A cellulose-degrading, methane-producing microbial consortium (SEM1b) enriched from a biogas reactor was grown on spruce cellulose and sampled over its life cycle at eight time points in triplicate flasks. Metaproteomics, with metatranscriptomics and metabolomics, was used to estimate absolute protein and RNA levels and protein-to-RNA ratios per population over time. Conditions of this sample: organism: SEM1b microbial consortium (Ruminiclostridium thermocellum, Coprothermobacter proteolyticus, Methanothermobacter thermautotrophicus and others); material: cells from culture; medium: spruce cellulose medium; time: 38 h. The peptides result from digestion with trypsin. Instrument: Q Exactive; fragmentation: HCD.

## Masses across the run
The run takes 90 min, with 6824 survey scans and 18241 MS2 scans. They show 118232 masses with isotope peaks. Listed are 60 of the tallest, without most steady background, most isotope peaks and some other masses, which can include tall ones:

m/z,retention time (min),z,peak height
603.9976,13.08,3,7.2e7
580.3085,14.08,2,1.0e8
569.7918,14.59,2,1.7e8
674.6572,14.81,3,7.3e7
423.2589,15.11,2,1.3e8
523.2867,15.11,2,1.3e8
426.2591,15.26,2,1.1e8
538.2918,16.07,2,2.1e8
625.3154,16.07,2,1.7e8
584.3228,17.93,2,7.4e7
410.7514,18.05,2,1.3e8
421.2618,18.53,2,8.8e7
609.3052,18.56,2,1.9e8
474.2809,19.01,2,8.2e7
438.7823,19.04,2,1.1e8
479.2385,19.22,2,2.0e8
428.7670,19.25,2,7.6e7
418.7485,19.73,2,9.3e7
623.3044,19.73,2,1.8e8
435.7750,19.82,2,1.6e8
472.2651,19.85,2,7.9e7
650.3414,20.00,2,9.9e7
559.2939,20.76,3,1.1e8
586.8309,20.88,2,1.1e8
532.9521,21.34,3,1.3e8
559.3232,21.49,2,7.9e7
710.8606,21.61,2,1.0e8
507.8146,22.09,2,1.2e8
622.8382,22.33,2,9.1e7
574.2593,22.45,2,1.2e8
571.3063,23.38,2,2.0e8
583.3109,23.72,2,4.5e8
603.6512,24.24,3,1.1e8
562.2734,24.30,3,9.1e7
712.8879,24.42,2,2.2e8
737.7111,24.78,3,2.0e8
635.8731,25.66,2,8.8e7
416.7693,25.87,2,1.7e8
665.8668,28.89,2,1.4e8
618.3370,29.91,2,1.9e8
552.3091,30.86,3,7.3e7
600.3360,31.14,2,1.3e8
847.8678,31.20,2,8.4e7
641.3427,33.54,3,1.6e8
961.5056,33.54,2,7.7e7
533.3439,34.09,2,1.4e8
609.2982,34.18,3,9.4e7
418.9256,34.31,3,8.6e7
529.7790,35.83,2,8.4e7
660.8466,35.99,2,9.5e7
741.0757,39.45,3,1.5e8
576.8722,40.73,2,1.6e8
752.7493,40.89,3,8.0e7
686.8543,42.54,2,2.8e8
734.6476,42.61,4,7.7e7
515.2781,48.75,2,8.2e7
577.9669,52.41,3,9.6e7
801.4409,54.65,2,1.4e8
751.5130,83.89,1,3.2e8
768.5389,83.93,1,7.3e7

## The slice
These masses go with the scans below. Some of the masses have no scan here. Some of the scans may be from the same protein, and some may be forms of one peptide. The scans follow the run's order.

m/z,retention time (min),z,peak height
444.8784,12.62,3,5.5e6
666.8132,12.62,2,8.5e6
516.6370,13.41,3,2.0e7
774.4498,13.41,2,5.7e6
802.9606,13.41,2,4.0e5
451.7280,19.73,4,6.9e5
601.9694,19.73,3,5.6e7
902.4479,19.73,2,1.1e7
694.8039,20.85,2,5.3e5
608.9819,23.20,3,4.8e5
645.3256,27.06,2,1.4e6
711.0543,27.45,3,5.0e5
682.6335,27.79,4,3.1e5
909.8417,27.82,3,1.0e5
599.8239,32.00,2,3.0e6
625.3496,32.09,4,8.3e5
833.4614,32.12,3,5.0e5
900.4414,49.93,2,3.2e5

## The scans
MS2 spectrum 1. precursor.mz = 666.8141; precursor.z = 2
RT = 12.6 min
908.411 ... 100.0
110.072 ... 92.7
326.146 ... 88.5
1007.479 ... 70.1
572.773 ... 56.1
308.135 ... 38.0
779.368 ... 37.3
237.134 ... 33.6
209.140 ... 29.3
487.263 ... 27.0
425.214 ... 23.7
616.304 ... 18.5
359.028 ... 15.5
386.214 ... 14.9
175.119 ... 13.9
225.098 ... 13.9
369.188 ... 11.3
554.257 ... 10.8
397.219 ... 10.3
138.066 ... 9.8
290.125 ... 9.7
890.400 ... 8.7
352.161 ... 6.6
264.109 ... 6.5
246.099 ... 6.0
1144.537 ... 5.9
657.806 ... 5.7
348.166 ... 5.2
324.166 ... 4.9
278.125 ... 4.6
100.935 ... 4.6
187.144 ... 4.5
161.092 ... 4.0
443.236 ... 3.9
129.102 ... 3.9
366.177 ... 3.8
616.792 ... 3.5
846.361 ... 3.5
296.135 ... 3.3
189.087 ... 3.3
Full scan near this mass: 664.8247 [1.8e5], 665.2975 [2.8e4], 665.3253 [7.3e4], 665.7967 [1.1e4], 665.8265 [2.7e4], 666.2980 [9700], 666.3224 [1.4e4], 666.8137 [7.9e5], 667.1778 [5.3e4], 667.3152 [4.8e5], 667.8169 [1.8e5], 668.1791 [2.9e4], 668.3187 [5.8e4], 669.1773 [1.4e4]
Explained peaks: y1+ 175.119; y3+ 386.214; y4+ 487.263; y5+ 616.304; y6+ 779.368; y7+ 908.411; y8+ 1007.479; y9+ 1144.537; y9++ 572.773; b2+ 189.087; b3+ 326.146; b4+ 425.214; b5+ 554.257; b7+ 846.361; y3-NH3+ 369.188; y7-H2O+ 890.400; b3-H2O+ 308.135; a2+ 161.092; a4+ 397.219; p-H2O++ 657.806; int(HV-CO) 209.140; int(SH) 225.098; int(HV) 237.134; int(SHV) 324.166; int(HVE-H2O) 348.166; int(HVE) 366.177; imm. H 110.072
Top candidate: TSHVEYETPNR (99%)

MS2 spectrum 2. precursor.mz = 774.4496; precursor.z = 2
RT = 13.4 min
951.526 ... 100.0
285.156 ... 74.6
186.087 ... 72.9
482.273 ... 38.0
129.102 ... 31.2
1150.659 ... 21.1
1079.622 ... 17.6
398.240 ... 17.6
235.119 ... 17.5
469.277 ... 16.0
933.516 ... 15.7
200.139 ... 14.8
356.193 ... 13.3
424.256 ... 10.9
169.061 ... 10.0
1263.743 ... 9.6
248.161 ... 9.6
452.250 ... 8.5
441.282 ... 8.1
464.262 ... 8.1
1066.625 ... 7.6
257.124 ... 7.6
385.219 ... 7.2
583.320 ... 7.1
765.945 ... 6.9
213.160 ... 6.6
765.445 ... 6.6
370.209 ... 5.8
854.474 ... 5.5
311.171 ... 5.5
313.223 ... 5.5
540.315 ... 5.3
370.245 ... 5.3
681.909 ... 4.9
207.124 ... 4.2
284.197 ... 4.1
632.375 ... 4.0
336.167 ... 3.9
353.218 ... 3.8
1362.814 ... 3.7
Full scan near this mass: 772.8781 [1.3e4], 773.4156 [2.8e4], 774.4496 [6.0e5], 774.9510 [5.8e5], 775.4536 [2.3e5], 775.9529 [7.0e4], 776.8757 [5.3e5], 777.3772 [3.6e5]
Explained peaks: y2+ 248.161; y3+ 385.219; y4+ 482.273; y5+ 583.320; y8+ 854.474; y9+ 951.526; y10+ 1079.622; y10++ 540.315; y11+ 1150.659; y12+ 1263.743; y12++ 632.375; y13+ 1362.814; y13++ 681.909; b2+ 186.087; b3+ 285.156; b4+ 398.240; b5+ 469.277; b11+ 1066.625; y1-H2O+ 129.102; y4-H2O+ 464.262; y9-H2O+ 933.516; b2-NH3+ 169.061; b5-NH3+ 452.250; a4+ 370.245; a5+ 441.282; p-H2O++ 765.445; int(AK) 200.139; int(PH-CO) 207.124; int(VL) 213.160; int(PH) 235.119; int(VLA) 284.197; int(LAK) 313.223; int(TPH) 336.167; p-H2O++ M+1 765.945
Top candidate: GQVLAKPGTITPHTK (99%)

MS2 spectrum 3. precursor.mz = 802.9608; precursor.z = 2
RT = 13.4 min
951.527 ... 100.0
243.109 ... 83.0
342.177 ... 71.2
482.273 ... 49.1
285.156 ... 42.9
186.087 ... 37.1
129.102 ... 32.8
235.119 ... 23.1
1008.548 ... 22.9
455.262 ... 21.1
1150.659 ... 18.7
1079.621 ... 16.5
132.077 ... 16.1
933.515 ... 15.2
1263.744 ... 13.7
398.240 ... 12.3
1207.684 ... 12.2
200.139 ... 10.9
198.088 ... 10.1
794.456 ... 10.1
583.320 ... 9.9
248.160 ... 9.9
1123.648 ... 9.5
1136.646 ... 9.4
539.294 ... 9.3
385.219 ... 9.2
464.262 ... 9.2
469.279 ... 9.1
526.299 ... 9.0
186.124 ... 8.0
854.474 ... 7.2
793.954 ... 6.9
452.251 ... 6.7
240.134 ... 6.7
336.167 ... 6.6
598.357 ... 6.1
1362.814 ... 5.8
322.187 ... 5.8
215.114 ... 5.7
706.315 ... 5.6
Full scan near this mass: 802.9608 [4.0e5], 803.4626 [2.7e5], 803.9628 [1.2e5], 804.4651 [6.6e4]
Compared with scan 2, the neutral mass is about 57.02 Da heavier. Recurring here: that scan's y4+, y5+, y8+, y9+, y10+, y11+, y12+ and y13+. Shifted by that mass: that scan's b2+ to 243.109, b3+ to 342.177, b4+ to 455.262, b5+ to 526.299, b11+ to 1123.648.
Explained peaks: y2+ 248.160; y3+ 385.219; y4+ 482.273; y5+ 583.320; y8+ 854.474; y9+ 951.527; y10+ 1079.621; y11+ 1150.659; y12+ 1263.744; y13+ 1362.814; b2+ 243.109; b3+ 342.177; b4+ 455.262; b5+ 526.299; b11+ 1123.648; y1-H2O+ 129.102; y4-H2O+ 464.262; y9-H2O+ 933.515; a2+ 215.114; p-H2O++ 793.954; int(AK) 200.139; int(PH) 235.119; int(TPH) 336.167; p-H2O++ M+1 794.456
Top candidate: [Carbamidomethyl]-GQVLAKPGTITPHTK (75%)

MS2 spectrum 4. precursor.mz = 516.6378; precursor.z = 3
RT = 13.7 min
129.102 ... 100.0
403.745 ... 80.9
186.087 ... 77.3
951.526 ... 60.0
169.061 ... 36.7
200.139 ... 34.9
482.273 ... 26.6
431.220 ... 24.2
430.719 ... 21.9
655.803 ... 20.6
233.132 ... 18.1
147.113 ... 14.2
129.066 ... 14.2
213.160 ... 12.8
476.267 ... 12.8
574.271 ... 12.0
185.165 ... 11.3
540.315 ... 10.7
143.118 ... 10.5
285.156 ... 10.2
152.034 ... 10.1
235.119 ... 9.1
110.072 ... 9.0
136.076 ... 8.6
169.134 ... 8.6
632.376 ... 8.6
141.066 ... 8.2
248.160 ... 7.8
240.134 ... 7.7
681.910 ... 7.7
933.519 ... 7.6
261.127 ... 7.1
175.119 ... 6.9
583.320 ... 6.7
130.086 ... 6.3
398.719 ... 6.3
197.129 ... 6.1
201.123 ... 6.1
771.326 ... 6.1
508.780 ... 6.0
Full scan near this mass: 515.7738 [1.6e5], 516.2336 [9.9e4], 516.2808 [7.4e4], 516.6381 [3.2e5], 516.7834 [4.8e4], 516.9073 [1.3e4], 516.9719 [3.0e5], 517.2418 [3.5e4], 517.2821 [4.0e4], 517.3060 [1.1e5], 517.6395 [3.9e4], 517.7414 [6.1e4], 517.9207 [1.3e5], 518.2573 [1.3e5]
Same neutral mass as scan 2, at another charge and at about the same time. Shared peaks include that scan's b3+, y2+, y4+, y5+, y9+, y10++, y12++ and y13++.
Explained peaks: y1+ 147.113; y2+ 248.160; y4+ 482.273; y5+ 583.320; y9+ 951.526; y9++ 476.267; y10++ 540.315; y12++ 632.376; y13++ 681.910; b2+ 186.087; b3+ 285.156; y1-H2O+ 129.102; y1-NH3+ 130.086; y9-H2O+ 933.519; b2-NH3+ 169.061; imm. H 110.072
Top candidate: GQVLAKPGTITPHTK (99%)

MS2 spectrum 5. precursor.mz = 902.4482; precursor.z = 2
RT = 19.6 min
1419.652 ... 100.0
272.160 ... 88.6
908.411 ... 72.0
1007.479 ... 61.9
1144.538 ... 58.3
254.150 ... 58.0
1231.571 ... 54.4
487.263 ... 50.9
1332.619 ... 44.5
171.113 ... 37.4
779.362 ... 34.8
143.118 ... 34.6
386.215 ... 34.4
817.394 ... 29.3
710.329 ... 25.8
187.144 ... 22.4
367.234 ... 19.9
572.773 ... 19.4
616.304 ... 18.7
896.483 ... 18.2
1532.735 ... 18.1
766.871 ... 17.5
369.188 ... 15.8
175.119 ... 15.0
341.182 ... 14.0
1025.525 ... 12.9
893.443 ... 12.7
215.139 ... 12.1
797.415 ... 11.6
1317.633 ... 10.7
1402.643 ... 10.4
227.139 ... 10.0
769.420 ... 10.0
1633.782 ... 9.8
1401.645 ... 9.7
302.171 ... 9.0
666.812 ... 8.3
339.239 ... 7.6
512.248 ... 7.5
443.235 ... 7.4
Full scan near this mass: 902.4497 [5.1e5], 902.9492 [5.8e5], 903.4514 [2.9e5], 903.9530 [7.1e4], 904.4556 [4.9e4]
Against scan 1, this peptide measures about 471.27 Da heavier. Shared peaks include that scan's y3+, y4+, y5+, y6+, y7+, y8+, y9+ and y9++. Moved by the same mass: that scan's b3+ to 797.415 (b8+ here), b4+ to 896.483 (b9+ here), b5+ to 1025.525 (b10+ here), b7+ to 1317.633 (b12+ here).
Explained peaks: y1+ 175.119; y3+ 386.215; y4+ 487.263; y5+ 616.304; y6+ 779.362; y7+ 908.411; y8+ 1007.479; y9+ 1144.538; y9++ 572.773; y10+ 1231.571; y11+ 1332.619; y11++ 666.812; y12+ 1419.652; y12++ 710.329; y13+ 1532.735; y13++ 766.871; y14+ 1633.782; y14++ 817.394; b2+ 171.113; b3+ 272.160; b8+ 797.415; b9+ 896.483; b10+ 1025.525; b12+ 1317.633; y3-NH3+ 369.188; y12-H2O+ 1401.645; b3-H2O+ 254.150; b4-H2O+ 367.234; a2+ 143.118; a8+ 769.420; p-H2O++ 893.443; int(IT-CO) 187.144; int(IT) 215.139; int(TIS) 302.171; y12-H2O+ M+1 1402.643
Top candidate: GITISTSHVEYETPNR (99%)

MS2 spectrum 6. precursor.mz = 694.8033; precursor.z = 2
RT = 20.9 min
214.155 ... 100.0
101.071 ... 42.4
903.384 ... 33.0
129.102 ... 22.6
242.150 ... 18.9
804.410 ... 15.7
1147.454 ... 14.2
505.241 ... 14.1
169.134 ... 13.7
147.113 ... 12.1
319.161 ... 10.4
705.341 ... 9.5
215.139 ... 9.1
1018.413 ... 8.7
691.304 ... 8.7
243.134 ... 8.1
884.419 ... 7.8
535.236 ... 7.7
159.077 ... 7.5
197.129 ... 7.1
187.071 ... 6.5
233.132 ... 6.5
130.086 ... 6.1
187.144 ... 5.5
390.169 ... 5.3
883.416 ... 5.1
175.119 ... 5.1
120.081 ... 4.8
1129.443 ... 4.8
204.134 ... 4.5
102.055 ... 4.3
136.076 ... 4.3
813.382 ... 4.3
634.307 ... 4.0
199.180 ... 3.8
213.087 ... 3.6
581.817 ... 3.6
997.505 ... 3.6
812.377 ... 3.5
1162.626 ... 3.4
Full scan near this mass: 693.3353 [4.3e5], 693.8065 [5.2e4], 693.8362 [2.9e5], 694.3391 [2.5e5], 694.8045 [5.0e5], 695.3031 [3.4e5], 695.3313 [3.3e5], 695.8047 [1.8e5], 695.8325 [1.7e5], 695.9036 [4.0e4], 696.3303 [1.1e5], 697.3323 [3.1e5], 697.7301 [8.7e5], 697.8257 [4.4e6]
Explained peaks: y1+ 147.113; y3+ 319.161; y4+ 505.241; y6+ 691.304; y8+ 903.384; y9+ 1018.413; y10+ 1147.454; b2+ 242.150; y1-H2O+ 129.102; y1-NH3+ 130.086; y10-H2O+ 1129.443; a1+ 101.071; a2+ 214.155; int(GE-CO) 159.077; int(GE) 187.071; int(DP) 213.087; int(IE-CO) 215.139; int(IE) 243.134; imm. E 102.055
Top candidate: [Carbamidomethyl]-AIEDPDGEWGDK (65%)

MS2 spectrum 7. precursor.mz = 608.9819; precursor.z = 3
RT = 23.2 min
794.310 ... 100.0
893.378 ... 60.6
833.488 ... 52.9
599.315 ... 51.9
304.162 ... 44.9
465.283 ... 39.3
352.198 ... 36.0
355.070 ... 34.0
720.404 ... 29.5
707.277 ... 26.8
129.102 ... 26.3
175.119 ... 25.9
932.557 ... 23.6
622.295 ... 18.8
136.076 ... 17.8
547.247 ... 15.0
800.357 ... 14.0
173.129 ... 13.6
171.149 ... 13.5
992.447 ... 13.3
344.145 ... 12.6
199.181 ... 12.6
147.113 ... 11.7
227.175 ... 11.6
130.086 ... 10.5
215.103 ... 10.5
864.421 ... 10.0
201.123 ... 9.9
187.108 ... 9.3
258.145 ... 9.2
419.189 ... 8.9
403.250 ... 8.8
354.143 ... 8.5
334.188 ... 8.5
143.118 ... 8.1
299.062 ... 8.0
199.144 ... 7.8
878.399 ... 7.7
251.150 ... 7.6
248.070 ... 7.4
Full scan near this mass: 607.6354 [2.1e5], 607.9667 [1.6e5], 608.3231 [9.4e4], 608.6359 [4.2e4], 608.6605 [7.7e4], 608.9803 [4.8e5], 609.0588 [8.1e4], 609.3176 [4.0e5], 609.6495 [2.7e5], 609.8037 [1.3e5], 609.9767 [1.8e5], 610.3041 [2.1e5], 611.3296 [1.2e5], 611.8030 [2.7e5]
Explained peaks: y1+ 175.119; y2+ 304.162; y3+ 419.189; y4+ 547.247; y5+ 707.277; y5++ 354.143; y6+ 794.310; y7+ 893.378; y8+ 992.447; b3+ 352.198; b4+ 465.283; b7+ 720.404; b8+ 833.488; b9+ 932.557; b3-H2O+ 334.188; int(VV-CO) 171.149; int(VS) 187.108; int(VV) 199.144; int(SC[Carbamidomethyl]) 248.070; int(HI) 251.150
Top candidate: ITHIPTGIVVSC[Carbamidomethyl]QDER (99%)

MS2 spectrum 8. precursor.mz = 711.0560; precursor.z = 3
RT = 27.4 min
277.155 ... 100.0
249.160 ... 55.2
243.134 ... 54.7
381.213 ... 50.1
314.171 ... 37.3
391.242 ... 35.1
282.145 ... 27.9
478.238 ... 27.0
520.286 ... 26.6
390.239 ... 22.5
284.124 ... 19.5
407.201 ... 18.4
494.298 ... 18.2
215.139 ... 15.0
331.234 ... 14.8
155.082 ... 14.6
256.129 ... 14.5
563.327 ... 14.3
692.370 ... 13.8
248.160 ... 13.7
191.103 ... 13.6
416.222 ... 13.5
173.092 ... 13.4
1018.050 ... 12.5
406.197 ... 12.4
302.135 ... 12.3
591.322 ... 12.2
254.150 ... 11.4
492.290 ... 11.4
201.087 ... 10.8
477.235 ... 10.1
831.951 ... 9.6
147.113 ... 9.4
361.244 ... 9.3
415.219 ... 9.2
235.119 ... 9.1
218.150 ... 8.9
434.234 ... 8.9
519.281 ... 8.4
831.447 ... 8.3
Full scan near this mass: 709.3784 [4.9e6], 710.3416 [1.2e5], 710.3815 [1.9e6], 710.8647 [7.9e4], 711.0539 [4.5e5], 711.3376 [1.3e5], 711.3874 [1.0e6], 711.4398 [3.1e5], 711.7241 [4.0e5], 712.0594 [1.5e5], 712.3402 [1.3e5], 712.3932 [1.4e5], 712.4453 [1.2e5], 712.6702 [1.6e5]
Explained peaks: y1+ 147.113; y2+ 248.160; y3+ 361.244; y14++ 831.447; b2+ 155.082; b3+ 256.129; y14++ M+1 831.951
Top candidate: PGTITPHTKFEAEVYVLTK (70%)

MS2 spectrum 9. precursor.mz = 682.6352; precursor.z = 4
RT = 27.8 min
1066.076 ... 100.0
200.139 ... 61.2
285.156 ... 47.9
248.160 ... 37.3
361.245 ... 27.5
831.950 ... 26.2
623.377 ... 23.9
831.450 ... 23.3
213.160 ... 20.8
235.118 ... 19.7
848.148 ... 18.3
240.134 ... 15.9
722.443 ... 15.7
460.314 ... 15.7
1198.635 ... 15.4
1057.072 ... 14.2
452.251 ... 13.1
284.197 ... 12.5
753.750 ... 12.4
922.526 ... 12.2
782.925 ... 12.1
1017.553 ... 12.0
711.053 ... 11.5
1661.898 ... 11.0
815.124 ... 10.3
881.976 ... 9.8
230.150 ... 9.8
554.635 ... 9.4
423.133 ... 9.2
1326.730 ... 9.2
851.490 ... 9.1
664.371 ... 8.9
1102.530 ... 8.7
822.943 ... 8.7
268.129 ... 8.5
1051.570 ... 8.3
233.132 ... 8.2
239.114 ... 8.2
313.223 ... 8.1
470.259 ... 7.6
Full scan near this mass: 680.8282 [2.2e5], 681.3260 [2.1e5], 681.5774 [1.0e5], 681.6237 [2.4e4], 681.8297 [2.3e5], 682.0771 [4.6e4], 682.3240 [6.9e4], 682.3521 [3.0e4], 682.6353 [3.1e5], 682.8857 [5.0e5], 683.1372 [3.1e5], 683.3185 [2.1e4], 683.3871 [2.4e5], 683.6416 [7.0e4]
Against scan 4, the neutral mass is about 1179.62 Da heavier. The peaks in common include that scan's b3+ and y2+. Moved by the same mass, divided by the ion's charge: scan 4's y1+ to 1326.730 (y11+ here), y4+ to 1661.898 (y14+ here), y9++ to 1066.076 (y19++ here).
Explained peaks: y2+ 248.160; y3+ 361.245; y4+ 460.314; y5+ 623.377; y6+ 722.443; y7+ 851.490; y8+ 922.526; y9+ 1051.570; y10+ 1198.635; y11+ 1326.730; y13++ 782.925; y14+ 1661.898; y14++ 831.450; y14+++ 554.635; y15++ 881.976; y18++ 1017.553; y19++ 1066.076; y19+++ 711.053; y20+++ 753.750; y22+++ 815.124; y23+++ 848.148; b3+ 285.156; y2-H2O+ 230.150; y14-NH3++ 822.943; y19-H2O++ 1057.072; b3-NH3+ 268.129; b5-NH3+ 452.251; int(AK) 200.139; int(VL) 213.160; int(PH) 235.118; int(HT) 239.114; int(VLA) 284.197; int(LAK) 313.223; int(PGTIT) 470.259; y14++ M+1 831.950
Top candidate: GQVLAKPGTITPHTKFEAEVYVLTK (99%)

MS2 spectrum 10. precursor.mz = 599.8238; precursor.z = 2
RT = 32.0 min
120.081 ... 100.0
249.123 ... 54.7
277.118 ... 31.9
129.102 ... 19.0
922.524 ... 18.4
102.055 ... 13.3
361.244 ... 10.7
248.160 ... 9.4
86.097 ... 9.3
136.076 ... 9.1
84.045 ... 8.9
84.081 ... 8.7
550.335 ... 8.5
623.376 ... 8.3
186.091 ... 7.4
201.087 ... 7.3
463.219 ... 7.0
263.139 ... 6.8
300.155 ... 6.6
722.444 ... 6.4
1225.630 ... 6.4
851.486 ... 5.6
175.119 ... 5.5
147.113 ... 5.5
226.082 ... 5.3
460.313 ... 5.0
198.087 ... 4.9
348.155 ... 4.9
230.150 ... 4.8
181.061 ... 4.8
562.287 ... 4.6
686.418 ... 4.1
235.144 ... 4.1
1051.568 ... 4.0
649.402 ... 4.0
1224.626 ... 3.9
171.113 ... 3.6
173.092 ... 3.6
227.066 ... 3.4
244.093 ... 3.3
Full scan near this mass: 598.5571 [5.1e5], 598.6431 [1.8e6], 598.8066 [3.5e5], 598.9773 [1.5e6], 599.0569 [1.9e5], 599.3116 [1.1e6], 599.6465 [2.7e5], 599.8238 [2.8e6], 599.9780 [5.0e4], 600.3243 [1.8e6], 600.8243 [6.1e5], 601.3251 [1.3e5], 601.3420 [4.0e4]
Against scan 9, the neutral mass is about 1528.88 Da lighter. Recurring here: scan 9's y2+, y3+, y4+, y5+, y6+, y7+, y8+ and y9+.
Explained peaks: y1+ 147.113; y2+ 248.160; y3+ 361.244; y4+ 460.313; y5+ 623.376; y6+ 722.444; y7+ 851.486; y8+ 922.524; y9+ 1051.568; b2+ 277.118; b3+ 348.155; y1-H2O+ 129.102; y2-H2O+ 230.150; a2+ 249.123; int(EA-CO) 173.092; int(EA) 201.087; int(VY-CO) 235.144; int(VY) 263.139; int(AEV) 300.155; int(AEVY) 463.219; imm. E-H2O 84.045; imm. K-NH3 84.081; imm. L/I 86.097; imm. E 102.055; imm. F 120.081; imm. Y 136.076
Top candidate: FEAEVYVLTK (99%)

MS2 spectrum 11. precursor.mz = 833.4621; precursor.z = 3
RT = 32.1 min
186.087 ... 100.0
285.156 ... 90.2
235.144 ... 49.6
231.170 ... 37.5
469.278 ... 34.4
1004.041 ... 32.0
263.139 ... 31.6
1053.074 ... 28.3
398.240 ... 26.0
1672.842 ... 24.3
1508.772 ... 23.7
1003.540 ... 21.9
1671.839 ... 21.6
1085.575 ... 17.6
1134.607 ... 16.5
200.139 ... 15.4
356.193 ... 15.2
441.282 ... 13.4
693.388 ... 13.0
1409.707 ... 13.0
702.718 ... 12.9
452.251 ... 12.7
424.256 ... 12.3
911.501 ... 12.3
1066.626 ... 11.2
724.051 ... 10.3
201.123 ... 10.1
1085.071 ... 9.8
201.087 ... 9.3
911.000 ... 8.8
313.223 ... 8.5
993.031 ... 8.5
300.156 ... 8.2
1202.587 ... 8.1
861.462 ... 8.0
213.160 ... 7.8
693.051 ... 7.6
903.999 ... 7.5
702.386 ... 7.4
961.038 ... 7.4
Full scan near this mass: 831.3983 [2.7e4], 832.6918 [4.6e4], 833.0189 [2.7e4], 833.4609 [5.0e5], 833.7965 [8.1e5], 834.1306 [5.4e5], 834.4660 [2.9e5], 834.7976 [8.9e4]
Against scan 9, the neutral mass is about 229.15 Da lighter. The peaks in common include scan 9's b3+. Shifted by that mass: that scan's y4+ to 231.170 (y2+ here), y8+ to 693.388 (y6+ here).
Explained peaks: y2+ 231.170; y6+ 693.388; b2+ 186.087; b3+ 285.156; b4+ 398.240; b5+ 469.278; b11+ 1066.626; b19++ 1003.540; b20++ 1053.074; b21++ 1134.607; y2-H2O+ 213.160; b5-NH3+ 452.251; a5+ 441.282; int(AK) 200.139; int(EA) 201.087; int(VY-CO) 235.144; int(VY) 263.139; int(AEV) 300.156; int(LAK) 313.223; b19++ M+1 1004.041
Top candidate: GQVLAKPGTITPHTKFEAEVYVL (90%)

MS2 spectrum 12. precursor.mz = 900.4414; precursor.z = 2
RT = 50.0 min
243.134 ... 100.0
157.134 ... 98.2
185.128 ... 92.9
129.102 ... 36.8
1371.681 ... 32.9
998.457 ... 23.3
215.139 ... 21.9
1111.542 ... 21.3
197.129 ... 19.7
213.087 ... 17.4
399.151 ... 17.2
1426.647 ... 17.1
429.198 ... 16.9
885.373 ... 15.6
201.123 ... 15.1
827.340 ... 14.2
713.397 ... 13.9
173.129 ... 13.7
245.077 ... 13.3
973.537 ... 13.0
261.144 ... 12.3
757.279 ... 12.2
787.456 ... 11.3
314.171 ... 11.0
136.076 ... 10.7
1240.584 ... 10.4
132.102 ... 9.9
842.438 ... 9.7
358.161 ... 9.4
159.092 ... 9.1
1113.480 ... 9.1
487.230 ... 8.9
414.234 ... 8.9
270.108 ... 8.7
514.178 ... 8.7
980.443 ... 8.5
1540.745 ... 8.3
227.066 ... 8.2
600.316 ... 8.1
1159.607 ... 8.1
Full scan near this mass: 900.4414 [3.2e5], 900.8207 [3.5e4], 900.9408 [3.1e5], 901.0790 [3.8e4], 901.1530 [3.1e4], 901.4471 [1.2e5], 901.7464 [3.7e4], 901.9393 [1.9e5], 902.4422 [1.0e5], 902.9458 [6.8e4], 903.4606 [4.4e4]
Explained peaks: y1+ 132.102; y2+ 261.144; y7+ 787.456; y8+ 973.537; y10+ 1159.607; y12+ 1371.681; b2+ 185.128; b3+ 314.171; b4+ 429.198; b8+ 827.340; b13+ 1426.647; y2-H2O+ 243.134; a2+ 157.134; int(DP) 213.087; int(ED-H2O) 227.066; int(ED) 245.077; int(PDG) 270.108; int(IED) 358.161; int(PDGE) 399.151; int(GDKI) 414.234; int(WGDK) 487.230; imm. W 159.092
Top candidate: AIEDPDGEWGDKIIEL (99%)

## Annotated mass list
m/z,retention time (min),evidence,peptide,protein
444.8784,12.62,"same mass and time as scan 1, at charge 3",TSHVEYETPNR,tuf
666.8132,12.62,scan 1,TSHVEYETPNR,tuf
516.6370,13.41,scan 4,GQVLAKPGTITPHTK,tuf
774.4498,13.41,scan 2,GQVLAKPGTITPHTK,tuf
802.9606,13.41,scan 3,[Carbamidomethyl]-GQVLAKPGTITPHTK (uncertain),"tuf, if the peptide is right"
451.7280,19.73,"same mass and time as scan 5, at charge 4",GITISTSHVEYETPNR,tuf
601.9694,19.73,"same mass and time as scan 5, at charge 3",GITISTSHVEYETPNR,tuf
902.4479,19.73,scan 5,GITISTSHVEYETPNR,tuf
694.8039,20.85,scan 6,[Carbamidomethyl]-AIEDPDGEWGDK (uncertain),"tuf, if the peptide is right"
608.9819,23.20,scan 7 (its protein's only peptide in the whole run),ITHIPTGIVVSC[Carbamidomethyl]QDER,prfA (rests on one peptide)
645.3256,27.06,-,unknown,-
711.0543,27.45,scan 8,PGTITPHTKFEAEVYVLTK (uncertain),"tuf, if the peptide is right"
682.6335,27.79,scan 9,GQVLAKPGTITPHTKFEAEVYVLTK,tuf
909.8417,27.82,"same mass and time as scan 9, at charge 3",GQVLAKPGTITPHTKFEAEVYVLTK,tuf
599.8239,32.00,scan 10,FEAEVYVLTK,tuf
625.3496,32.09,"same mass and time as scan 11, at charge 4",GQVLAKPGTITPHTKFEAEVYVL,tuf
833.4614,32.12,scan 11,GQVLAKPGTITPHTKFEAEVYVL,tuf
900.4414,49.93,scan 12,AIEDPDGEWGDKIIEL,tuf

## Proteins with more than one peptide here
- Scans 1, 2, 4, 5, 9, 10, 11 and 12: 7 peptides of Elongation factor Tu (tuf, A0A1H3D2Z4, Tepidimicrobium xylanilyticum). These scans cover residues 61-76, 179-194 and 293-317 of its 397 residues. Scans 3, 6 and 8 may belong here too.